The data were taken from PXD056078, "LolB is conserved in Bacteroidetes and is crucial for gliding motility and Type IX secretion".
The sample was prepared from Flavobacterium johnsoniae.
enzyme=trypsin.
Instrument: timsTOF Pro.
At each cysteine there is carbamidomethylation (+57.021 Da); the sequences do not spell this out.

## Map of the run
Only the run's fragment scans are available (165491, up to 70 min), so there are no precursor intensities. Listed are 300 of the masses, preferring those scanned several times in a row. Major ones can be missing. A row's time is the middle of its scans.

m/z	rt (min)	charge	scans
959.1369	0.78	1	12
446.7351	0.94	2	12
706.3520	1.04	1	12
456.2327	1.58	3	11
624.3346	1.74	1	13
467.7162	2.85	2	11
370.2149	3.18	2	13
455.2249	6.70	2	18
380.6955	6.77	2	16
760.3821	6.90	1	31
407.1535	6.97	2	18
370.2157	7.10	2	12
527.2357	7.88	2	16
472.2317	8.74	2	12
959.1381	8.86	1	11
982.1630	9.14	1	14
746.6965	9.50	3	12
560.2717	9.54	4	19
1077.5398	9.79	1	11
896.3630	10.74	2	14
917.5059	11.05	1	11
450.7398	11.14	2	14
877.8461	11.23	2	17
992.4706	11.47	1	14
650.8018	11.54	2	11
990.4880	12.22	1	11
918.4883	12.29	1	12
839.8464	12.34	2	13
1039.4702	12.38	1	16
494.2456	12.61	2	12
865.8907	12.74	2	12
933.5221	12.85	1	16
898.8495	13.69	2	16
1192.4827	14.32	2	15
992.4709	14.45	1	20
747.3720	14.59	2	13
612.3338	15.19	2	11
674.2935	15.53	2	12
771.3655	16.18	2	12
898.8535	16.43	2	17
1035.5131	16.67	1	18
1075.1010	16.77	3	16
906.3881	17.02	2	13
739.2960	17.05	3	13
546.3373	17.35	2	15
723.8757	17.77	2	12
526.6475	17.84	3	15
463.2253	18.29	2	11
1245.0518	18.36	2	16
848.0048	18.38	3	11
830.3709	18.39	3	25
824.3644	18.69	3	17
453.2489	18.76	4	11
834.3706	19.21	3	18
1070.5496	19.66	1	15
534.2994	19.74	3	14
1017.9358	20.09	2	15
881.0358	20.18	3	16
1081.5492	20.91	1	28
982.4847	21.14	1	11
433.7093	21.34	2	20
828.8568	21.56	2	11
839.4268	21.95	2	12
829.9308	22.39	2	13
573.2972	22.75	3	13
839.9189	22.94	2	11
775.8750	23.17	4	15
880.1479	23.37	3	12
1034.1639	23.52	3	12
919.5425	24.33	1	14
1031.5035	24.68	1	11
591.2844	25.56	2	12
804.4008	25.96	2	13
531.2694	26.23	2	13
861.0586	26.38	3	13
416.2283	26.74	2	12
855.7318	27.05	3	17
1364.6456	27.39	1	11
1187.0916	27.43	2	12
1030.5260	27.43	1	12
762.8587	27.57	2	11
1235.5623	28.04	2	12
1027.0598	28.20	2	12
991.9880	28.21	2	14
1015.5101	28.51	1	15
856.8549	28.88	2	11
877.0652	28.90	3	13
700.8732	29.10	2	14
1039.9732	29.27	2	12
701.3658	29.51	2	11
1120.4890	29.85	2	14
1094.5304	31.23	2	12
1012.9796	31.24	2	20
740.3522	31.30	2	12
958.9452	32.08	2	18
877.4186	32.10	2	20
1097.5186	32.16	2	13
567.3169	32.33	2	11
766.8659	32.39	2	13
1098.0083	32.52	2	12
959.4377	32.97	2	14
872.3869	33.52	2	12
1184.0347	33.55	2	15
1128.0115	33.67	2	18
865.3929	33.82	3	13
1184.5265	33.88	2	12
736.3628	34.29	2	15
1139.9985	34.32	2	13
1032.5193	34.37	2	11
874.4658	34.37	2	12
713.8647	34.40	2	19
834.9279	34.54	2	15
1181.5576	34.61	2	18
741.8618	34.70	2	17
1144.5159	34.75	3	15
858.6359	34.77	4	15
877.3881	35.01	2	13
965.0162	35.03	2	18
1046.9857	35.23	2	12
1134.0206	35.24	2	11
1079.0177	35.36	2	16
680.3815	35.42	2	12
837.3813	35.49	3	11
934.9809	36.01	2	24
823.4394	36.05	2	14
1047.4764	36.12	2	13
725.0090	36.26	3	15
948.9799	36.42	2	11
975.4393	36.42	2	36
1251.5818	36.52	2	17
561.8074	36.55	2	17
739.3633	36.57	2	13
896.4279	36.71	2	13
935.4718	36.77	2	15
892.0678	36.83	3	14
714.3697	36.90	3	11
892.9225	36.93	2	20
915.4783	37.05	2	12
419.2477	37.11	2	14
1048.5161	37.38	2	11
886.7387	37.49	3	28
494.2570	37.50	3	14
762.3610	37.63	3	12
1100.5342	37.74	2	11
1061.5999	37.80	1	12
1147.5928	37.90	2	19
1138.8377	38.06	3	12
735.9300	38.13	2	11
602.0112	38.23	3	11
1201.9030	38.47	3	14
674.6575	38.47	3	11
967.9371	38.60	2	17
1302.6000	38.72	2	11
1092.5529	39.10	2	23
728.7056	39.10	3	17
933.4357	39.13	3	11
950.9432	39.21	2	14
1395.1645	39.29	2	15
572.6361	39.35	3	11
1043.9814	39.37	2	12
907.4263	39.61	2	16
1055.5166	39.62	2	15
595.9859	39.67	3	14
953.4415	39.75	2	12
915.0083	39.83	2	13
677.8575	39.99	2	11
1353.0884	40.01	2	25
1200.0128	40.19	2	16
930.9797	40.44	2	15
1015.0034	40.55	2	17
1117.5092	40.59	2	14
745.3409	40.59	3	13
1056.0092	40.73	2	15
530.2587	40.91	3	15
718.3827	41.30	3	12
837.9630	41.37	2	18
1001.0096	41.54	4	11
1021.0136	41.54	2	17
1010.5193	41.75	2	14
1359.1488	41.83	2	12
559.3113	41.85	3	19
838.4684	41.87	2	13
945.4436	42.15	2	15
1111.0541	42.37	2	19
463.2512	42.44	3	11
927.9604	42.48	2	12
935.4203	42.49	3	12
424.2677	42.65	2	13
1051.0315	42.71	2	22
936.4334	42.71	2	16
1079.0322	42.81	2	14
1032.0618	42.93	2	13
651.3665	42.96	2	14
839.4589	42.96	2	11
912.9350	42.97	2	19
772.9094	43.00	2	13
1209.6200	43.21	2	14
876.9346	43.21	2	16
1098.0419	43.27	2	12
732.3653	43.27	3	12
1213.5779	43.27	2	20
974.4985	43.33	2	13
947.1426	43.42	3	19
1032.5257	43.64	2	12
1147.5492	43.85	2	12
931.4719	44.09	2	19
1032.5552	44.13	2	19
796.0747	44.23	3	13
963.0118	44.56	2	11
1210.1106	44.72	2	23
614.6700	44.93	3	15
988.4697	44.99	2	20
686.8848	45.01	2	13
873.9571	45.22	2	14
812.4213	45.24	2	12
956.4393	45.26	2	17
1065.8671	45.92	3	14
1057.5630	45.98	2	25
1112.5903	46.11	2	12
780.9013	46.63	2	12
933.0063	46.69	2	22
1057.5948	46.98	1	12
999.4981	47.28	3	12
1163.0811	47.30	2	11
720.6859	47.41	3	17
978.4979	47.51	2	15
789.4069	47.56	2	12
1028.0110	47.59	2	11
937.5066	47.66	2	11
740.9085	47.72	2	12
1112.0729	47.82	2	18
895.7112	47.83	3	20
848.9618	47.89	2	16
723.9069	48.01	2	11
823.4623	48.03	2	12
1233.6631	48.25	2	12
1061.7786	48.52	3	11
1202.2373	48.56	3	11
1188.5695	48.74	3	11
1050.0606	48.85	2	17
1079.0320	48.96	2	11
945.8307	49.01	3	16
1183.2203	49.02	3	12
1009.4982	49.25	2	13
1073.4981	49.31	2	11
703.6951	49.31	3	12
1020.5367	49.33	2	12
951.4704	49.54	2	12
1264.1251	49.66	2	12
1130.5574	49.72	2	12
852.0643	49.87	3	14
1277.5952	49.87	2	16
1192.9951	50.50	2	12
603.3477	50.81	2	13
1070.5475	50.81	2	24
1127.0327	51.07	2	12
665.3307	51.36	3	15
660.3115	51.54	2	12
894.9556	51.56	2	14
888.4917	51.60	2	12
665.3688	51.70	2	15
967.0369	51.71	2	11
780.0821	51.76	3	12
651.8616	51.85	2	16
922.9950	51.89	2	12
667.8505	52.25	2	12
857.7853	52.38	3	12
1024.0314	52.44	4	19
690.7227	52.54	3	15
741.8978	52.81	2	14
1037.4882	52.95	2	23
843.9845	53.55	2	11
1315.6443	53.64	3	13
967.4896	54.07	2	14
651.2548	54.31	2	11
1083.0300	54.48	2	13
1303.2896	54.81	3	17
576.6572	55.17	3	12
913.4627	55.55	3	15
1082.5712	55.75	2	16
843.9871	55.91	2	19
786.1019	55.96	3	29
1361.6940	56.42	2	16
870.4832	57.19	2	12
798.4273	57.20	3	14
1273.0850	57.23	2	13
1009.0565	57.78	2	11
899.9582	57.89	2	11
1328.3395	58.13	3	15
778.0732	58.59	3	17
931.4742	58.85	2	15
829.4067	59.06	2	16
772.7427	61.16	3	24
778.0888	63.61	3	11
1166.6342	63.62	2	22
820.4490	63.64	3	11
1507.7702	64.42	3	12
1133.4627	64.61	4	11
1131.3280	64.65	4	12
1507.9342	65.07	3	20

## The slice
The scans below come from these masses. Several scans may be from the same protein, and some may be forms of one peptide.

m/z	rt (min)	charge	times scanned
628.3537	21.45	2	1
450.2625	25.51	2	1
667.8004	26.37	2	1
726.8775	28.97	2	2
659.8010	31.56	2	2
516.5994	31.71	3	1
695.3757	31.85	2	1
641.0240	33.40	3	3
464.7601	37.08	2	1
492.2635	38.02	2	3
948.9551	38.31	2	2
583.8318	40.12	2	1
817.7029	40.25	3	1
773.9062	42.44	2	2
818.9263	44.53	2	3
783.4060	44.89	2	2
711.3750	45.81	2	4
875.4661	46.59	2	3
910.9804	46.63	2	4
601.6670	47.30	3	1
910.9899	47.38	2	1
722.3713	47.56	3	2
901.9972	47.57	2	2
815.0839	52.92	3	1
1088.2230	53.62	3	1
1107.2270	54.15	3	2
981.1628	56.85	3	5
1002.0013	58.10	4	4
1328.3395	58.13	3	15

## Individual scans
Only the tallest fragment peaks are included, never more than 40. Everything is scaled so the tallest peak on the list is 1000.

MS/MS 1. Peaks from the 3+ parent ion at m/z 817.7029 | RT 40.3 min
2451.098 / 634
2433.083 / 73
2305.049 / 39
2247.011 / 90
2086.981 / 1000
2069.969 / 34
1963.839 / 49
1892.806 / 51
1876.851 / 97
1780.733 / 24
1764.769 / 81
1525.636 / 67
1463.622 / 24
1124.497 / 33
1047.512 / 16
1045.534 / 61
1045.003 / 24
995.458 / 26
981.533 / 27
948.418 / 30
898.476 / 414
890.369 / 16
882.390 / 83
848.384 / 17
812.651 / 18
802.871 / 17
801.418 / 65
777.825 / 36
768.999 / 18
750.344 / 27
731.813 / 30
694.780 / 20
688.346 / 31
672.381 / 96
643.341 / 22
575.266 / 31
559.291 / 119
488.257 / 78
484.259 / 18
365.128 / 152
Sequence: FGCPLLCSHSSCFPEIAGNAAR (confidence 0.99)
Labelled peaks: y5 = 488.257 | y6 = 559.291 | y7 = 672.381 | y8 = 801.418 | y9 = 898.476 | y10 = 1045.534 | y16(2+) = 882.390 | y17 = 1876.851 | y18(2+) = 995.458 | y19 = 2086.981 | y20 = 2247.011 | b3 = 365.128 | b5 = 575.266 | b6 = 688.346 | b7 = 848.384 | b15(2+) = 890.369 | b16 = 1892.806 | b17 = 1963.839 | y14-NH3(2+) = 750.344 | y19-NH3 = 2069.969 | b12-H2O(2+) = 694.780 | precursor = 2451.098 | int CPLL = 484.259

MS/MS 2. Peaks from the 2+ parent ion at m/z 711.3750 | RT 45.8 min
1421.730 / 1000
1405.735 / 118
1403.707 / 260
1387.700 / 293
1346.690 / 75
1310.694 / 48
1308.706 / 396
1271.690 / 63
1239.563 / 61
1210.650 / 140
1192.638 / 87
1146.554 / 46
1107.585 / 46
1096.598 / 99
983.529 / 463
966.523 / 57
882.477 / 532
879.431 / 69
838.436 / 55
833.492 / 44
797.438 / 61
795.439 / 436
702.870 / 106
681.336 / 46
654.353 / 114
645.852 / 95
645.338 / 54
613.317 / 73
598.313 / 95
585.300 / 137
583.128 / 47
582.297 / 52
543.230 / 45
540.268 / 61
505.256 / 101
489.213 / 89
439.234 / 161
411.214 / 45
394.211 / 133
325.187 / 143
Sequence: NPNLTSPLSFGFK (confidence 0.99)
Labelled peaks: y5 = 585.300 | y7 = 795.439 | y8 = 882.477 | y9 = 983.529 | y10 = 1096.598 | y11 = 1210.650 | y12(2+) = 654.353 | b4 = 439.234 | b5 = 540.268 | y11-H2O = 1192.638 | y12-H2O(2+) = 645.338 | y12-NH3(2+) = 645.852 | precursor-NH3(2+) = 702.870 | int PNL = 325.187

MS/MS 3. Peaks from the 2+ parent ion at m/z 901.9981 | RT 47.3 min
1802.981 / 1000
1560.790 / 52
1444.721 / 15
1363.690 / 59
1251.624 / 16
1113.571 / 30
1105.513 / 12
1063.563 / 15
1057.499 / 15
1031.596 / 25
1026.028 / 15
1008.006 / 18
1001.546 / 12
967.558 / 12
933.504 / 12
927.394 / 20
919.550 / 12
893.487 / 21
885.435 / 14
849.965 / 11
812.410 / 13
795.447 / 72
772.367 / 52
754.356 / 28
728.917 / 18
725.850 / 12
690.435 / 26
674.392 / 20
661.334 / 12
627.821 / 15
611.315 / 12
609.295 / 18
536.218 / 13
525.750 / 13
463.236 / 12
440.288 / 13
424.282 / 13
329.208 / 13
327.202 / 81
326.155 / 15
Sequence: NVLIIHDLIYFNNSK (confidence 0.99)
Labelled peaks: y5 = 609.295 | y6 = 772.367 | y7 = 885.435 | y9 = 1113.571 | y11 = 1363.690 | y13(2+) = 795.447 | b3 = 327.202 | b4 = 440.288 | b6 = 690.435 | y6-H2O = 754.356 | precursor-NH3(2+) = 893.487 | precursor = 1802.981

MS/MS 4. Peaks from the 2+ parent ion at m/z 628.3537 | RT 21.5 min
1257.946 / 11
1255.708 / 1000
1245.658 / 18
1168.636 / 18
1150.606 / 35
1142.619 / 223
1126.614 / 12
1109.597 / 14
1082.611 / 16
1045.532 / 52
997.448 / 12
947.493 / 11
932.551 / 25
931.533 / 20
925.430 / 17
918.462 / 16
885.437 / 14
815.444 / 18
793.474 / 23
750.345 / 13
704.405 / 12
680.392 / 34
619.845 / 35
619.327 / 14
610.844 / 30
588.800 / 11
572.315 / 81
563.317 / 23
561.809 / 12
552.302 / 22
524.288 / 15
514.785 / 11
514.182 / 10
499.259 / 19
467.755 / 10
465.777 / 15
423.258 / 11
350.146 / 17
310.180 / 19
Sequence: LPDHIKEIYK (confidence 0.99)
Labelled peaks: y2 = 310.180 | y3 = 423.258 | y4 = 552.302 | y5 = 680.392 | y6 = 793.474 | y7(2+) = 465.777 | y9 = 1142.619 | b6 = 704.405 | b9 = 1109.597 | b7-H2O = 815.444 | precursor-NH3(2+) = 619.845 | precursor = 1255.708 | int PDH = 350.146

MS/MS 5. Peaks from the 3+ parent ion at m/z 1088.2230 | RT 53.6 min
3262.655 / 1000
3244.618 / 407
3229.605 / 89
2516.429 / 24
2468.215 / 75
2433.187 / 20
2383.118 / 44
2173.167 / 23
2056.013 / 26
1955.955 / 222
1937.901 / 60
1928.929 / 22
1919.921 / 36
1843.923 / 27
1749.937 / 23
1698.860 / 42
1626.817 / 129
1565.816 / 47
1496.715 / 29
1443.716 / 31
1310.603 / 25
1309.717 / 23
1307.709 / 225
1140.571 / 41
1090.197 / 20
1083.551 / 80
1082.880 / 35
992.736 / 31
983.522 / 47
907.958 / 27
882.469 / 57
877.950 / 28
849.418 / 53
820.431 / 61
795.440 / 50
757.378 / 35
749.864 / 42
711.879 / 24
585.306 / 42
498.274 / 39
Against scan 2, the neutral mass is about 1840.91 Da heavier. The peaks in common include scan 2's y5, y7, y8 and y9.
Sequence: LAHVANVDPFYNTALAGSNPNLTSPLSFGFK (confidence 0.90)
Labelled peaks: y4 = 498.274 | y5 = 585.306 | y7 = 795.440 | y8 = 882.469 | y9 = 983.522 | y12 = 1307.709 | y15 = 1565.816 | y17 = 1749.937 | b8 = 820.431 | b14(2+) = 757.378 | b15 = 1626.817 | b17(2+) = 877.950 | b19 = 1955.955 | b22(2+) = 1140.571 | b24 = 2468.215 | b14-NH3 = 1496.715 | precursor = 3262.655

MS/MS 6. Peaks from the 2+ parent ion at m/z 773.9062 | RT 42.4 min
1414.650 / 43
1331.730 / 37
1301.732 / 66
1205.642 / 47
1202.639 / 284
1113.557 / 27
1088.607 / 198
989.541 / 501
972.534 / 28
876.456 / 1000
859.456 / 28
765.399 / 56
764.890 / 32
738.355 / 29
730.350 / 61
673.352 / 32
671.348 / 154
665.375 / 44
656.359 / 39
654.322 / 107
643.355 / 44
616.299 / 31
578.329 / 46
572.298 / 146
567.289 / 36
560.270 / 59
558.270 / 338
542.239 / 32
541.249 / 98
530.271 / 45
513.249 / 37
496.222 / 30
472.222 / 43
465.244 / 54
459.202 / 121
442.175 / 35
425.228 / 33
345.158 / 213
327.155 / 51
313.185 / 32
Sequence: NMVNVIPNSIGFNK (confidence 0.99)
Labelled peaks: y4 = 465.244 | y5 = 578.329 | y8 = 876.456 | y9 = 989.541 | y10 = 1088.607 | y11 = 1202.639 | y12 = 1301.732 | b3 = 345.158 | b4 = 459.202 | b5 = 558.270 | b6 = 671.348 | b4-NH3 = 442.175 | b5-NH3 = 541.249 | b6-NH3 = 654.322 | a5 = 530.271 | a6 = 643.355 | precursor-NH3(2+) = 765.399 | int VNV = 313.185

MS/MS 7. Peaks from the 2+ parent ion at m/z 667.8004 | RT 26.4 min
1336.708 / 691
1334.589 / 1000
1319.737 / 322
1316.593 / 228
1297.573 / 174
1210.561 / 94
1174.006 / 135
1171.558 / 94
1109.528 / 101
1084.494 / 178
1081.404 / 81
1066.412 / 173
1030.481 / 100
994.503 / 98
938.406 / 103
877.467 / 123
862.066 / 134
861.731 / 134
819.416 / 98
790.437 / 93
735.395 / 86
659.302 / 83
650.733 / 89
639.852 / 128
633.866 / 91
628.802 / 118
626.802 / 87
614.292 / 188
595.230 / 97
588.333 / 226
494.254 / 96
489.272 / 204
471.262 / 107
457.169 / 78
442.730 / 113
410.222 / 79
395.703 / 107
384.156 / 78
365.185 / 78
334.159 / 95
Sequence: YSSDM[+15.9949]FVENVK (confidence 0.90)
Labelled peaks: y4 = 489.272 | y5 = 588.333 | y6 = 735.395 | y9 = 1084.494 | y4-H2O = 471.262 | precursor = 1334.589

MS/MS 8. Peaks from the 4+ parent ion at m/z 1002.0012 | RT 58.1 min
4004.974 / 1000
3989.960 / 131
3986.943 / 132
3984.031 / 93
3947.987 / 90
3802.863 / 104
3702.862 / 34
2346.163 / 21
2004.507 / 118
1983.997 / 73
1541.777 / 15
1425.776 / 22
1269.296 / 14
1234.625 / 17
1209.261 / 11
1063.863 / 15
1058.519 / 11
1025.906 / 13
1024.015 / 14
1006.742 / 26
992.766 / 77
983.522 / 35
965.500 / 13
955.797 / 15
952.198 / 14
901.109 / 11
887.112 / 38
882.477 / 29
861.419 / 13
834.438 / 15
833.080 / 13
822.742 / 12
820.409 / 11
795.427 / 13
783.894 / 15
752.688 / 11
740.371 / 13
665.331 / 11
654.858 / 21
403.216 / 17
Sequence: TTVTNFGLAHVANVDPFYNTALAGSNPNLTSPLSFGFK + a sodium ion in place of a proton (+21.982 Da) (site open) (confidence 0.40) or something else (confidence 0.60)
Labelled peaks: y7 = 795.427 | y8 = 882.477 | y9 = 983.522 | y22 = 2346.163 | y36 = 3802.863 | b4 = 403.216 | b8 = 834.438 | b14 = 1425.776 | y9-H2O = 965.500 | y29-H2O(2+) = 1541.777 | precursor = 4004.974

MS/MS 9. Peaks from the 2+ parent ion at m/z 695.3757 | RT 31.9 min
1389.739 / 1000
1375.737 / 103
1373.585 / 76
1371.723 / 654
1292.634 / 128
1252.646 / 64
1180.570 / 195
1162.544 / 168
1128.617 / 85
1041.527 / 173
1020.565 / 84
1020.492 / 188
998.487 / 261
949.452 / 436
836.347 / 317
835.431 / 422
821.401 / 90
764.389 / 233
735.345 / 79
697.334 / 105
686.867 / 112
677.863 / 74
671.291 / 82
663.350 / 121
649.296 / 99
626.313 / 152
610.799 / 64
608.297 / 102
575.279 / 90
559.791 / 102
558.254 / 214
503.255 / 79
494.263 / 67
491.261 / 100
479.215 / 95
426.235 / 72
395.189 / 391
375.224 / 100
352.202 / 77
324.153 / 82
Sequence: QQLLNRFDLDK (confidence 0.40) or something else (confidence 0.60)
Labelled peaks: y3 = 375.224 | y8 = 1020.565 | b9 = 1128.617 | b3-H2O = 352.202 | b8-NH3 = 998.487 | precursor-NH3(2+) = 686.867

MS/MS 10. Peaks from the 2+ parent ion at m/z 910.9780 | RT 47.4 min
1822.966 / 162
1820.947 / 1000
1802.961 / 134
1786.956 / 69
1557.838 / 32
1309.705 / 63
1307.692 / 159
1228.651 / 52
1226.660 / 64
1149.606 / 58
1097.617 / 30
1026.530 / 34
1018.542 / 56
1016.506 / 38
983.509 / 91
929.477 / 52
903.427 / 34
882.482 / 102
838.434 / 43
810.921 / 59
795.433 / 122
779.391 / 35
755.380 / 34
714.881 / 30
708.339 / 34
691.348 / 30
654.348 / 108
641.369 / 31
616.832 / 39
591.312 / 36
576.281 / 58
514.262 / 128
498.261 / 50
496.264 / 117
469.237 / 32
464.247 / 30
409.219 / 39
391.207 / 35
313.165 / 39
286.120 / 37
Relative to scan 2, this peptide measures about 399.21 Da heavier. The peaks in common include that scan's y7, y8, y9 and y12(2+). Moved by the same mass: that scan's b4 to 838.434 (b9 here).
Sequence: ALAGSNPNLTSPLSFGFK (confidence 0.60) or something else (confidence 0.40)
Labelled peaks: y4 = 498.261 | y7 = 795.433 | y8 = 882.482 | y9 = 983.509 | y12 = 1307.692 | y12(2+) = 654.348 | b6 = 514.262 | b9 = 838.434 | b11 = 1026.530 | b8-NH3 = 708.339 | precursor = 1820.947

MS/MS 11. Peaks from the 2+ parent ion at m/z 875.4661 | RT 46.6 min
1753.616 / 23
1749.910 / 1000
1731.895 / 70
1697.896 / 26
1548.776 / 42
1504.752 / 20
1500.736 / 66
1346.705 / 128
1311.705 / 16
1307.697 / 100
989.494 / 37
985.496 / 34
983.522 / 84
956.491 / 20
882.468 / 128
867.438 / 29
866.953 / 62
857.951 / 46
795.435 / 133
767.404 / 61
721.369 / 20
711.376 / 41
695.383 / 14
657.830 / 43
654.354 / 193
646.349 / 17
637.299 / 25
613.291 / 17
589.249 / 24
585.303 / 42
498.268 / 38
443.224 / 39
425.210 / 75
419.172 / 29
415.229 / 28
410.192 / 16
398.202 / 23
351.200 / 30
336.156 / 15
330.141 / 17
Against scan 2, this peptide measures about 328.18 Da heavier. Shared peaks include that scan's y5, y7, y8, y9 and y12(2+). Shifted by that mass: that scan's b4 to 767.404 (b8 here).
Sequence: LAGSNPNLTSPLSFGFK (confidence 0.99)
Labelled peaks: y3 = 351.200 | y4 = 498.268 | y5 = 585.303 | y7 = 795.435 | y8 = 882.468 | y9 = 983.522 | y12 = 1307.697 | y12(2+) = 654.354 | y13(2+) = 711.376 | b5 = 443.224 | b8 = 767.404 | y15-NH3 = 1548.776 | b5-H2O = 425.210 | b7-NH3 = 637.299 | a5 = 415.229 | precursor-NH3(2+) = 866.953 | precursor = 1749.910 | int AGSN = 330.141

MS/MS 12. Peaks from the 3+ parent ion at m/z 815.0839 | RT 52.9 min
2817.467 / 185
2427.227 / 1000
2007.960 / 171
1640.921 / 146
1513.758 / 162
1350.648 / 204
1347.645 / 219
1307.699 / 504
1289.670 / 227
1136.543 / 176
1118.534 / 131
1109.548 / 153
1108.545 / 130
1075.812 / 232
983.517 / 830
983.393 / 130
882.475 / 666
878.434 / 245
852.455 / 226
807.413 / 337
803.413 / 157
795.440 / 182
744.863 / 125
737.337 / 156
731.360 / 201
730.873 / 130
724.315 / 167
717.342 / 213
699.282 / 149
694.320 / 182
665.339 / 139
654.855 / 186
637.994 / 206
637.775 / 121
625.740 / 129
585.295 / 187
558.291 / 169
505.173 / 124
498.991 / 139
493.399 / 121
Against scan 11, this peptide measures about 693.31 Da heavier. Shared peaks include scan 11's y5, y7, y8, y9 and y12. Moved by the same mass: that scan's b5 to 1136.543 (b11 here).
Sequence: PFYNTALAGSNPNLTSPLSFGFK (confidence 0.90)
Labelled peaks: y5 = 585.295 | y7 = 795.440 | y8 = 882.475 | y9 = 983.517 | y12 = 1307.699 | b6 = 694.320 | b7 = 807.413 | b8 = 878.434 | b11 = 1136.543 | b13 = 1347.645 | y12-H2O = 1289.670 | b11-H2O = 1118.534 | a11 = 1108.545 | a11+i = 1109.548

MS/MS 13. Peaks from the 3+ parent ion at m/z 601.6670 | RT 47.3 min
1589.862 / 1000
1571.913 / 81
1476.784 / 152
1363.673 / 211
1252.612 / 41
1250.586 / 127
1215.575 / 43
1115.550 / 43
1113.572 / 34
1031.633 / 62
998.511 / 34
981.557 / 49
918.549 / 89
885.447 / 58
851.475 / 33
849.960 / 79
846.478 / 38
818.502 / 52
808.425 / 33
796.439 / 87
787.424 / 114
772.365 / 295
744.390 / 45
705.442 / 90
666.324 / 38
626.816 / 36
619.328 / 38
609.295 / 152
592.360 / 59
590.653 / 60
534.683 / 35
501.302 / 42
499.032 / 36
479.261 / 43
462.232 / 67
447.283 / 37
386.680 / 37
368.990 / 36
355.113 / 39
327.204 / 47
The same neutral mass as scan 3, at another charge and at about the same time. The peaks in common include that scan's b3, y5, y6, y7 and y9.
Sequence: NVLIIHDLIYFNNSK (confidence 0.99)
Labelled peaks: y4 = 462.232 | y5 = 609.295 | y6 = 772.365 | y6(2+) = 386.680 | y7 = 885.447 | y8 = 998.511 | y9 = 1113.572 | y12 = 1476.784 | y13 = 1589.862 | b3 = 327.204 | b8 = 918.549 | b9 = 1031.633 | int IIHD = 479.261

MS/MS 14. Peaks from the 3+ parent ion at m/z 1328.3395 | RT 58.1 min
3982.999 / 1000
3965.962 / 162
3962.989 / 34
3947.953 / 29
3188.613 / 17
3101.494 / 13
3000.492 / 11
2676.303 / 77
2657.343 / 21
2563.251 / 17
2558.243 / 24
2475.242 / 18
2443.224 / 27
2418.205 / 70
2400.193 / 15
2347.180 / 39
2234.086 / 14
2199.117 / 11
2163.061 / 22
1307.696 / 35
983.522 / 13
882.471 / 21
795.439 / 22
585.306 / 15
Relative to scan 5, the neutral mass is about 720.35 Da heavier. The peaks in common include scan 5's y5, y7, y8, y9 and y12. Moved by the same mass: scan 5's b15 to 2347.180 (b22 here), b19 to 2676.303 (b26 here), b24 to 3188.613 (b31 here).
Sequence: TTVTNFGLAHVANVDPFYNTALAGSNPNLTSPLSFGFK (confidence 0.90)
Labelled peaks: y5 = 585.306 | y7 = 795.439 | y8 = 882.471 | y9 = 983.522 | y12 = 1307.696 | y21 = 2199.117 | y23 = 2443.224 | y24 = 2558.243 | y25 = 2657.343 | b20 = 2163.061 | b21 = 2234.086 | b22 = 2347.180 | b23 = 2418.205 | b24 = 2475.242 | b26 = 2676.303 | b29 = 3000.492 | b30 = 3101.494 | b31 = 3188.613 | b23-H2O = 2400.193 | precursor = 3982.999

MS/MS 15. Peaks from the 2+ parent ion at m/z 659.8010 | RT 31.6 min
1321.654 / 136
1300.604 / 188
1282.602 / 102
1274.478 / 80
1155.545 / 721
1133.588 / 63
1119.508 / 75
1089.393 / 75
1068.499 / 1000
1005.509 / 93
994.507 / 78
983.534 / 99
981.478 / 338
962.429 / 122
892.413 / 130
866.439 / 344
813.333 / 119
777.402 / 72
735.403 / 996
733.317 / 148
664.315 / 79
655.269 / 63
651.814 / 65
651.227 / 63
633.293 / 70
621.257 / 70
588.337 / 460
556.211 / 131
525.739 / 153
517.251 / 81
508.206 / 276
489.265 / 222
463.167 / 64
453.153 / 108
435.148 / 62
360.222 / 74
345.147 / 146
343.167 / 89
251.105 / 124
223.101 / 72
Compared with scan 7, the neutral mass is about 16.00 Da lighter. The peaks in common include scan 7's y4, y5 and y6. Moved by the same mass: that scan's y9 to 1068.499.
Sequence: YSSDMFVENVK (confidence 0.99)
Labelled peaks: y3 = 360.222 | y4 = 489.265 | y5 = 588.337 | y6 = 735.403 | y7 = 866.439 | y8 = 981.478 | y9 = 1068.499 | y10 = 1155.545 | b2 = 251.105 | b4 = 453.153 | b4-H2O = 435.148

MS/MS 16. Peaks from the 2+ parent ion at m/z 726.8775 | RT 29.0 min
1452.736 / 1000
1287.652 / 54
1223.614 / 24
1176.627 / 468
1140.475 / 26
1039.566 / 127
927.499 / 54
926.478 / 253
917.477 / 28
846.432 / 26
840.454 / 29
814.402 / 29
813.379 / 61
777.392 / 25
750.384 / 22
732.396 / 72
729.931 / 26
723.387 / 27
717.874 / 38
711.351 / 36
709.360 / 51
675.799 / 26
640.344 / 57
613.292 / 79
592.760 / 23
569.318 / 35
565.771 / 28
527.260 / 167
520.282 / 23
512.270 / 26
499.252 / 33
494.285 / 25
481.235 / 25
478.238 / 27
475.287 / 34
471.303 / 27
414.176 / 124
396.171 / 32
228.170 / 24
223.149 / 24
Sequence: FEHIITVSEYSK (confidence 0.99)
Labelled peaks: y5 = 613.292 | y8 = 926.478 | y9 = 1039.566 | y9(2+) = 520.282 | y10 = 1176.627 | b3 = 414.176 | b4 = 527.260 | b5 = 640.344 | b7 = 840.454 | b8 = 927.499 | y11-H2O = 1287.652 | b3-H2O = 396.171 | b6-H2O = 723.387 | precursor-H2O(2+) = 717.874 | precursor = 1452.736

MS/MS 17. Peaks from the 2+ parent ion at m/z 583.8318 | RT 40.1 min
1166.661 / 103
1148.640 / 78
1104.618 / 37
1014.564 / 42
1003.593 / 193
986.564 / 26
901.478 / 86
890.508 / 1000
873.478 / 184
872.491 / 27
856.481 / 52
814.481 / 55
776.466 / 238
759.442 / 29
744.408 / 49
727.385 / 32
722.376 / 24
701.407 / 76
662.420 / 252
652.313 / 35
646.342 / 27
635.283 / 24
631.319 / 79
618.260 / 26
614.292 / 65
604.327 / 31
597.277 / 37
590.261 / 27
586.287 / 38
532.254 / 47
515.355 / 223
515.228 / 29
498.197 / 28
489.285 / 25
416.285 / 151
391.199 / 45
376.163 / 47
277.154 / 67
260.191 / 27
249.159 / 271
Sequence: YINNFVGVLK (confidence 0.99)
Labelled peaks: y4 = 416.285 | y5 = 515.355 | y6 = 662.420 | y7 = 776.466 | y8 = 890.508 | y9 = 1003.593 | b2 = 277.154 | b3 = 391.199 | b5 = 652.313 | y7-NH3 = 759.442 | y8-NH3 = 873.478 | y9-NH3 = 986.564 | b5-NH3 = 635.283 | a2 = 249.159 | precursor = 1166.661 | int NNF = 376.163

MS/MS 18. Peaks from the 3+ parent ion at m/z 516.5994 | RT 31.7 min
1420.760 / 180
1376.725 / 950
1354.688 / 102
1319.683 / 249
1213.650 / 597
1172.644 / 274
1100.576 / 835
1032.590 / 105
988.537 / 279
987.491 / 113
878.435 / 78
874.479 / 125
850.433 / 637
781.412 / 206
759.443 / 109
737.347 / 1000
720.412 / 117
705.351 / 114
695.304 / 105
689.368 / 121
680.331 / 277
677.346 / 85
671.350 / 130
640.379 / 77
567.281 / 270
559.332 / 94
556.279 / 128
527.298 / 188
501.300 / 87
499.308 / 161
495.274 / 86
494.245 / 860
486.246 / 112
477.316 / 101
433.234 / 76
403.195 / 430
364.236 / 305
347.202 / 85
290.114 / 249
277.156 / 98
Sequence: GNYILHIGGEPSYK (confidence 0.99)
Labelled peaks: y6 = 680.331 | y7 = 737.347 | y8 = 850.433 | y9 = 987.491 | y9(2+) = 494.245 | y10 = 1100.576 | y11 = 1213.650 | y12 = 1376.725 | int YI = 277.156 | int ILH = 364.236 | int ILHI = 477.316 | int YILH = 527.298

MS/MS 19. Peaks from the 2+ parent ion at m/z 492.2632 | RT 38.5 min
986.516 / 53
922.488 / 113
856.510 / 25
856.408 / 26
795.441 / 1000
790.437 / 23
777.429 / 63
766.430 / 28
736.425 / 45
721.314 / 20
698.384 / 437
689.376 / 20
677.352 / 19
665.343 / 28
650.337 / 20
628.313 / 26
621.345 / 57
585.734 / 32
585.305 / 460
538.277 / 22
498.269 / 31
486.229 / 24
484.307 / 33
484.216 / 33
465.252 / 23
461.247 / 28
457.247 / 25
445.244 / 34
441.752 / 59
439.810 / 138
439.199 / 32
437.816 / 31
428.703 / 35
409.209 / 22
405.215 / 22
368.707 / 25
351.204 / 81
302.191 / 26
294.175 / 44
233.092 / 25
Against scan 11, this peptide measures about 766.41 Da lighter. The peaks in common include scan 11's y3, y4, y5 and y7.
Sequence: TSPLSFGFK (confidence 0.99)
Labelled peaks: y3 = 351.204 | y4 = 498.269 | y5 = 585.305 | y6 = 698.384 | y7 = 795.441 | y7-H2O = 777.429 | int LSFG = 405.215 | int SFGF = 439.199 | int PLSF = 445.244

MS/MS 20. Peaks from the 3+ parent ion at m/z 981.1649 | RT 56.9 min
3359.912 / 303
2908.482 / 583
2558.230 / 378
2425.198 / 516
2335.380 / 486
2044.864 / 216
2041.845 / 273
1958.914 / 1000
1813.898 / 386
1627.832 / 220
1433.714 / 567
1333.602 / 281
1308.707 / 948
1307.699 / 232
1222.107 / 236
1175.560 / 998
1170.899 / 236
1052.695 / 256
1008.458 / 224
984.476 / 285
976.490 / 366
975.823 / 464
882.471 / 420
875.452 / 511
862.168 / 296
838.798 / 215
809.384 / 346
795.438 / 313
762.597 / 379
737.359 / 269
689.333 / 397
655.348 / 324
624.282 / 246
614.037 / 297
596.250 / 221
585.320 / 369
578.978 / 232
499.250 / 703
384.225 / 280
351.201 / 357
Against scan 5, the neutral mass is about 321.17 Da lighter. Recurring here: scan 5's y7, y8 and y12. Shifted by that mass: that scan's b8 to 499.250 (b5 here).
Sequence: VANVDPFYNTALAGSNPNLTSPLSFGFK (confidence 0.90)
Labelled peaks: y3 = 351.201 | y7 = 795.438 | y8 = 882.471 | y12 = 1307.699 | y17(2+) = 875.452 | y23(2+) = 1222.107 | y24 = 2558.230 | b4 = 384.225 | b5 = 499.250 | b14 = 1433.714 | y23-H2O = 2425.198 | b11-NH3 = 1175.560

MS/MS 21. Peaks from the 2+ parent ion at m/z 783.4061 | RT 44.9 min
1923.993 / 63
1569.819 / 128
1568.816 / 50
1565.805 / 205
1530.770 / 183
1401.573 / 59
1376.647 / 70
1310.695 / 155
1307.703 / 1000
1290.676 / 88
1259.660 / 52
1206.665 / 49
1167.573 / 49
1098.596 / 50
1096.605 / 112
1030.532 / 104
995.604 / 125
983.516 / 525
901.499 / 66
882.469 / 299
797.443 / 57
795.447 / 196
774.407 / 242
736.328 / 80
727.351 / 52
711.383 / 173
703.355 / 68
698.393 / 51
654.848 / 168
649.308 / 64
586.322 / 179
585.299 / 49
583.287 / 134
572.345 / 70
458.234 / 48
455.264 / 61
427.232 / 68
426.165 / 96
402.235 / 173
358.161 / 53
Against scan 2, the neutral mass is about 144.06 Da heavier. The peaks in common include scan 2's y5, y7, y8, y9 and y10. Shifted by that mass: that scan's b4 to 583.287 (b6 here).
Sequence: GSNPNLTSPLSFGFK (confidence 0.99)
Labelled peaks: y5 = 585.299 | y6 = 698.393 | y7 = 795.447 | y8 = 882.469 | y9 = 983.516 | y10 = 1096.605 | y12 = 1307.703 | y13(2+) = 711.383 | b6 = 583.287 | y12-NH3 = 1290.676 | precursor-H2O(2+) = 774.407 | precursor = 1565.805

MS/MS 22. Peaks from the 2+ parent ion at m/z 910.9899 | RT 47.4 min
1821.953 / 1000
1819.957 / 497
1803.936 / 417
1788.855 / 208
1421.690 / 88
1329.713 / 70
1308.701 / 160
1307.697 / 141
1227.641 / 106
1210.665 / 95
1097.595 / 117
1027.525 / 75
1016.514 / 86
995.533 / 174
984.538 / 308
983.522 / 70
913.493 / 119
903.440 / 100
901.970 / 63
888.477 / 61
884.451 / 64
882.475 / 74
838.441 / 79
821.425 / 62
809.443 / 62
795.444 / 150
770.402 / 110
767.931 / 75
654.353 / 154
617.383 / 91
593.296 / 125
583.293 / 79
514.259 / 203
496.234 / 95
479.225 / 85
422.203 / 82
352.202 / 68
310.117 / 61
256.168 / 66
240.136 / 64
Against scan 11, this peptide measures about 71.05 Da heavier. The peaks in common include scan 11's y7, y8, y9, y12 and y12(2+). Moved by the same mass: that scan's b5 to 514.259 (b6 here), b8 to 838.441 (b9 here).
Sequence: ALAGSNPNLTSPLSFGFK (confidence 0.90)
Labelled peaks: y7 = 795.444 | y8 = 882.475 | y9 = 983.522 | y11 = 1210.665 | y12 = 1307.697 | y12(2+) = 654.353 | b3 = 256.168 | b6 = 514.259 | b9 = 838.441 | b7-H2O = 593.296 | b9-NH3 = 821.425 | precursor-H2O(2+) = 901.970 | y12+i = 1308.701

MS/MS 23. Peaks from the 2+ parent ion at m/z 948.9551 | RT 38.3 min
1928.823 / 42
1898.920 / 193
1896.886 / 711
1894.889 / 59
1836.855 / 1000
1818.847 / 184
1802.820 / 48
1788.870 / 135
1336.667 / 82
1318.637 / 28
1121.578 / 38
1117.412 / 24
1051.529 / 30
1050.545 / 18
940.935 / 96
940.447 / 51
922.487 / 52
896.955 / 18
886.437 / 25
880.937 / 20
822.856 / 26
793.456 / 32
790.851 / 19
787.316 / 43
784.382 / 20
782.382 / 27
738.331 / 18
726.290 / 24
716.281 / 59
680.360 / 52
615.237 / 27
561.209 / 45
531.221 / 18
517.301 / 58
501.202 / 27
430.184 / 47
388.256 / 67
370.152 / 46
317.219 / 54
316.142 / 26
Sequence: unknown

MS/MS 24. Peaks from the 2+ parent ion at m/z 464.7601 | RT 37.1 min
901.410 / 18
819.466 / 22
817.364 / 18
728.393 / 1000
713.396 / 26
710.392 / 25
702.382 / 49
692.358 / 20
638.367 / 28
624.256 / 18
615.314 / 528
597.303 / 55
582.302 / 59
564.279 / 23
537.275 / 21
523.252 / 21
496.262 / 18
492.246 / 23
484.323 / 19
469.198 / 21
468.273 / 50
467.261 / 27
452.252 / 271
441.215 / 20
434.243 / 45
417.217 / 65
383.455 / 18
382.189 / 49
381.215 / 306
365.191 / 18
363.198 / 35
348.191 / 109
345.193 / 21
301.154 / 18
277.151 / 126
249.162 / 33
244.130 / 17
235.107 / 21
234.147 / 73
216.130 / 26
Sequence: SLLYAFSK (confidence 0.99)
Labelled peaks: y2 = 234.147 | y3 = 381.215 | y4 = 452.252 | y5 = 615.314 | y6 = 728.393 | y2-H2O = 216.130 | y3-H2O = 363.198 | y4-H2O = 434.243 | y5-H2O = 597.303 | y6-H2O = 710.392 | int YA = 235.107 | int LYA = 348.191

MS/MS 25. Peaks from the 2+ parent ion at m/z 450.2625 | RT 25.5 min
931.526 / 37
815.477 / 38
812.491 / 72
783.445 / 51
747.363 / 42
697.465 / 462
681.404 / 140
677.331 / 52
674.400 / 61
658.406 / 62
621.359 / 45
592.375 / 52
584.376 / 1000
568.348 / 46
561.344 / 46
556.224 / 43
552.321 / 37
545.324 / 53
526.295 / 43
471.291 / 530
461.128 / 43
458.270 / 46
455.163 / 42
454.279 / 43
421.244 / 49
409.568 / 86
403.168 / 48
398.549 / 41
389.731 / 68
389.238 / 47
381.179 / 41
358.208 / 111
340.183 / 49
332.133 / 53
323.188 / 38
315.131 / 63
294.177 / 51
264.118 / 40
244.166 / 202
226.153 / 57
Sequence: SDIILNPK (confidence 0.99)
Labelled peaks: y2 = 244.166 | y3 = 358.208 | y4 = 471.291 | y5 = 584.376 | y6 = 697.465 | y7 = 812.491 | y2-H2O = 226.153

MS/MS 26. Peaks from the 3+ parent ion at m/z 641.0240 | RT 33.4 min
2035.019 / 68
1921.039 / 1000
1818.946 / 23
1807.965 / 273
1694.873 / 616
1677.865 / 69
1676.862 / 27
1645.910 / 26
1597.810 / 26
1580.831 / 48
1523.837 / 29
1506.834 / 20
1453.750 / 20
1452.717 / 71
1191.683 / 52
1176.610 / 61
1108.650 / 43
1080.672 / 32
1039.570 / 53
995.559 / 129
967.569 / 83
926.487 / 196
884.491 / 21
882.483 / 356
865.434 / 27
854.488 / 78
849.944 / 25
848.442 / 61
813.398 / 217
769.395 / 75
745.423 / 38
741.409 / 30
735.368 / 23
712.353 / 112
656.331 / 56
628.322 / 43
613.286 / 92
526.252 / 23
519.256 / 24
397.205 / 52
Compared with scan 16, this peptide measures about 468.31 Da heavier. The peaks in common include that scan's y5, y8, y9 and y10. Shifted by that mass: that scan's b3 to 882.483 (b7 here), b4 to 995.559 (b8 here), b5 to 1108.650 (b9 here).
Sequence: IINKFEHIITVSEYSK (confidence 0.99)
Labelled peaks: y3 = 397.205 | y4 = 526.252 | y5 = 613.286 | y6 = 712.353 | y7 = 813.398 | y8 = 926.487 | y9 = 1039.570 | y10 = 1176.610 | y12 = 1452.717 | y13 = 1580.831 | y14 = 1694.873 | y15 = 1807.965 | b6 = 745.423 | b7 = 882.483 | b8 = 995.559 | b9 = 1108.650 | y14-H2O = 1676.862 | y14-NH3 = 1677.865 | b10-H2O = 1191.683 | b13-H2O = 1506.834 | a7 = 854.488 | a8 = 967.569 | precursor = 1921.039 | int NKFE = 519.256

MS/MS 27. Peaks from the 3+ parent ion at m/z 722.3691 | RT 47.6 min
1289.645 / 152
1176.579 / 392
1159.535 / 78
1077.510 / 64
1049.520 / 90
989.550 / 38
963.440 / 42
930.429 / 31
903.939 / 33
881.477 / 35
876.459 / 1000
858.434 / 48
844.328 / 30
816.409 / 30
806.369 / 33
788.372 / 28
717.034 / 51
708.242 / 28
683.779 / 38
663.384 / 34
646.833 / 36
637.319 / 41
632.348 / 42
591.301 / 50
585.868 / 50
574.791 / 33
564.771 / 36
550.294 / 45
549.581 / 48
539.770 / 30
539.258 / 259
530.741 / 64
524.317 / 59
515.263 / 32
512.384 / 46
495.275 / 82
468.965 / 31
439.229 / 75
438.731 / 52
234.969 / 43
Against scan 6, this peptide measures about 618.29 Da heavier. The peaks in common include scan 6's y8 and y9. Shifted by that mass: that scan's b4 to 1077.510 (b9 here), b5 to 1176.579 (b10 here), b6 to 1289.645 (b11 here).
Sequence: FDLDKNMVNVIPNSIGFNK (confidence 0.60) or something else (confidence 0.40)
Labelled peaks: y8 = 876.459 | y8(2+) = 438.731 | y9 = 989.550 | y9(2+) = 495.275 | b9 = 1077.510 | b9(2+) = 539.258 | b10 = 1176.579 | b11 = 1289.645 | b9-NH3(2+) = 530.741 | b10-NH3 = 1159.535

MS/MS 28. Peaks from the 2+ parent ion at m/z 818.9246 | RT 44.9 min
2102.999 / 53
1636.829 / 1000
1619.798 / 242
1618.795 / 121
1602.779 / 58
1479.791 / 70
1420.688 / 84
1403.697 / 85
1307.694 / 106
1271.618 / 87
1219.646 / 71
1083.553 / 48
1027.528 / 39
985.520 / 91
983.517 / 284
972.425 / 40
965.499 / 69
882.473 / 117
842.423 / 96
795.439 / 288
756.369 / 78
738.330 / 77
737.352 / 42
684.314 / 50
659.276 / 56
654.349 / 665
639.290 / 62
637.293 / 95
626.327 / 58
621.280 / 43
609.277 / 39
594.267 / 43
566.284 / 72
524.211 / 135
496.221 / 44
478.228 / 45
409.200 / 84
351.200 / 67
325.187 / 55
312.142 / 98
Against scan 21, this peptide measures about 71.04 Da heavier. The peaks in common include scan 21's y7, y8, y9 and y12.
Sequence: AGSNPNLTSPLSFGFK (confidence 0.90)
Labelled peaks: y3 = 351.200 | y7 = 795.439 | y8 = 882.473 | y9 = 983.517 | y12 = 1307.694 | y12(2+) = 654.349 | y9-H2O = 965.499 | b6-NH3 = 524.211 | b7-NH3 = 637.293 | b8-H2O = 737.352 | b8-NH3 = 738.330 | precursor = 1636.829 | int PNL = 325.187

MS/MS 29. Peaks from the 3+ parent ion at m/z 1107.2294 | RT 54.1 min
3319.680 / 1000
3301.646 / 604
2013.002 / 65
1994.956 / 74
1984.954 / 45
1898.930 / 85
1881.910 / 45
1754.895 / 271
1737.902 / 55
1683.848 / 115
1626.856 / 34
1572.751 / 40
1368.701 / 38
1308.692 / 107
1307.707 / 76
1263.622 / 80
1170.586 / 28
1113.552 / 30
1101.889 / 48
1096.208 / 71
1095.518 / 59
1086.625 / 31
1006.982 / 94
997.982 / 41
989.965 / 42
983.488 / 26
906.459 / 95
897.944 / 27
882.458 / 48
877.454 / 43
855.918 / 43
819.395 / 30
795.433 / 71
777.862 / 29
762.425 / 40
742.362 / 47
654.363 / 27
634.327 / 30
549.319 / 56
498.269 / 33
Relative to scan 5, the neutral mass is about 57.02 Da heavier. The peaks in common include scan 5's y4, y7, y8 and y12. Moved by the same mass, divided by the ion's charge: that scan's b8 to 877.454 (b9 here), b15 to 1683.848 (b16 here), b17(2+) to 906.459 (b18(2+) here), b19 to 2013.002 (b20 here).
Sequence: GLAHVANVDPFYNTALAGSNPNLTSPLSFGFK (confidence 0.90)
Labelled peaks: y4 = 498.269 | y7 = 795.433 | y8 = 882.458 | y12 = 1307.707 | y12(2+) = 654.363 | b6 = 549.319 | b8 = 762.425 | b9 = 877.454 | b16 = 1683.848 | b17 = 1754.895 | b18(2+) = 906.459 | b19 = 1898.930 | b20 = 2013.002 | b20(2+) = 1006.982 | b18-NH3(2+) = 897.944 | b19-NH3 = 1881.910 | b20-H2O = 1994.956 | b20-H2O(2+) = 997.982 | precursor = 3319.680

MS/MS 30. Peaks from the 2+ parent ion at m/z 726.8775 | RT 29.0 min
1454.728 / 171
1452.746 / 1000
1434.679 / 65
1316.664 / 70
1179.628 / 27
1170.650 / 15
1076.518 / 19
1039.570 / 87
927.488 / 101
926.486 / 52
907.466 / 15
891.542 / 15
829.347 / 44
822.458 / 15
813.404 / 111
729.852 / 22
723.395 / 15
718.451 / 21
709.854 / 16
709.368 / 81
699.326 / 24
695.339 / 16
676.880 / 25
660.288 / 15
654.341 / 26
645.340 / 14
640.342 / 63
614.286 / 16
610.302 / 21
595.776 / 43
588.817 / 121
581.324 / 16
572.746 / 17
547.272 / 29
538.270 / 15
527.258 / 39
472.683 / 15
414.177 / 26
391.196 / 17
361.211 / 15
Same precursor as scan 16 and at about the same time. Recurring here: scan 16's b3, b4, b5, b8, y8 and y9.
Sequence: FEHIITVSEYSK (confidence 0.99)
Labelled peaks: y7 = 813.404 | y8 = 926.486 | y9 = 1039.570 | y10(2+) = 588.817 | b3 = 414.177 | b4 = 527.258 | b5 = 640.342 | b8 = 927.488 | b10(2+) = 610.302 | b6-H2O = 723.395 | b7-H2O = 822.458

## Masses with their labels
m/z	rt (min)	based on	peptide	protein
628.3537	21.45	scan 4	LPDHIKEIYK	Candidate alpha-glycosyltransferase Glycosyltransferase family 4 (A5FN35)
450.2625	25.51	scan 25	SDIILNPK	Candidate alpha-glycosyltransferase Glycosyltransferase family 4 (A5FN35)
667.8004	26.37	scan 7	YSSDM[+15.9949]FVENVK	Candidate alpha-glycosyltransferase Glycosyltransferase family 4 (A5FN35)
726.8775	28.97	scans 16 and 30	FEHIITVSEYSK	Candidate alpha-glycosyltransferase Glycosyltransferase family 4 (A5FN35)
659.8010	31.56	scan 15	YSSDMFVENVK	Candidate alpha-glycosyltransferase Glycosyltransferase family 4 (A5FN35)
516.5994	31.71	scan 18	GNYILHIGGEPSYK	Candidate alpha-glycosyltransferase Glycosyltransferase family 4 (A5FN35)
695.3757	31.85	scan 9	QQLLNRFDLDK (only a guess)	Candidate alpha-glycosyltransferase Glycosyltransferase family 4 (A5FN35), if the peptide is right
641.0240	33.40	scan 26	IINKFEHIITVSEYSK	Candidate alpha-glycosyltransferase Glycosyltransferase family 4 (A5FN35)
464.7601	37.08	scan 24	SLLYAFSK	Candidate alpha-glycosyltransferase Glycosyltransferase family 4 (A5FN35)
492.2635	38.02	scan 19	TSPLSFGFK	Uncharacterized protein (A5FEB7)
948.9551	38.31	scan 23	unknown	-
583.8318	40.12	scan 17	YINNFVGVLK	Candidate alpha-glycosyltransferase Glycosyltransferase family 4 (A5FN35)
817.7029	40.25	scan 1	FGCPLLCSHSSCFPEIAGNAAR	Candidate alpha-glycosyltransferase Glycosyltransferase family 4 (A5FN35)
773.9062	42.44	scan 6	NMVNVIPNSIGFNK	Candidate alpha-glycosyltransferase Glycosyltransferase family 4 (A5FN35)
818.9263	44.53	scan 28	AGSNPNLTSPLSFGFK	Uncharacterized protein (A5FEB7)
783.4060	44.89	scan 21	GSNPNLTSPLSFGFK	Uncharacterized protein (A5FEB7)
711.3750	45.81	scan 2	NPNLTSPLSFGFK	Uncharacterized protein (A5FEB7)
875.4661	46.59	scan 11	LAGSNPNLTSPLSFGFK	Uncharacterized protein (A5FEB7)
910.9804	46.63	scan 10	ALAGSNPNLTSPLSFGFK (uncertain)	Uncharacterized protein (A5FEB7), if the peptide is right
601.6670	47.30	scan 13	NVLIIHDLIYFNNSK	Candidate alpha-glycosyltransferase Glycosyltransferase family 4 (A5FN35)
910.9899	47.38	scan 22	ALAGSNPNLTSPLSFGFK	Uncharacterized protein (A5FEB7)
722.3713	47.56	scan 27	FDLDKNMVNVIPNSIGFNK (uncertain)	Candidate alpha-glycosyltransferase Glycosyltransferase family 4 (A5FN35), if the peptide is right
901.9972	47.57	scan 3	NVLIIHDLIYFNNSK	Candidate alpha-glycosyltransferase Glycosyltransferase family 4 (A5FN35)
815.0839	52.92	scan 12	PFYNTALAGSNPNLTSPLSFGFK	Uncharacterized protein (A5FEB7)
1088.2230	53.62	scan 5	LAHVANVDPFYNTALAGSNPNLTSPLSFGFK	Uncharacterized protein (A5FEB7)
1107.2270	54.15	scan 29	GLAHVANVDPFYNTALAGSNPNLTSPLSFGFK	Uncharacterized protein (A5FEB7)
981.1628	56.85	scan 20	VANVDPFYNTALAGSNPNLTSPLSFGFK	Uncharacterized protein (A5FEB7)
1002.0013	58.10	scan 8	TTVTNFGLAHVANVDPFYNTALAGSNPNLTSPLSFGFK and a sodium ion in place of a proton (+21.982 Da), position not fixed by the fragments (only a guess)	Uncharacterized protein (A5FEB7), if the peptide is right
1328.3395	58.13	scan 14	TTVTNFGLAHVANVDPFYNTALAGSNPNLTSPLSFGFK	Uncharacterized protein (A5FEB7)

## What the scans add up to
- Scans 1, 3, 4, 6, 7, 13, 15, 16, 17, 18, 24, 25, 26 and 30: 11 peptides of Candidate alpha-glycosyltransferase Glycosyltransferase family 4 (Fjoh_0340, A5FN35). These scans cover residues 24-33, 99-113, 133-148, 160-181, 186-199, 203-220, 288-309 and 347-357 of its 366 residues. Scans 9 and 27 may belong here too.
- Scans 2, 5, 11, 12, 14, 19, 20, 21, 22, 28 and 29: 11 peptides of Uncharacterized protein (Fjoh_3442, A5FEB7). These scans cover residues 172-209 of its 212 residues. Scans 8 and 10 may belong here too.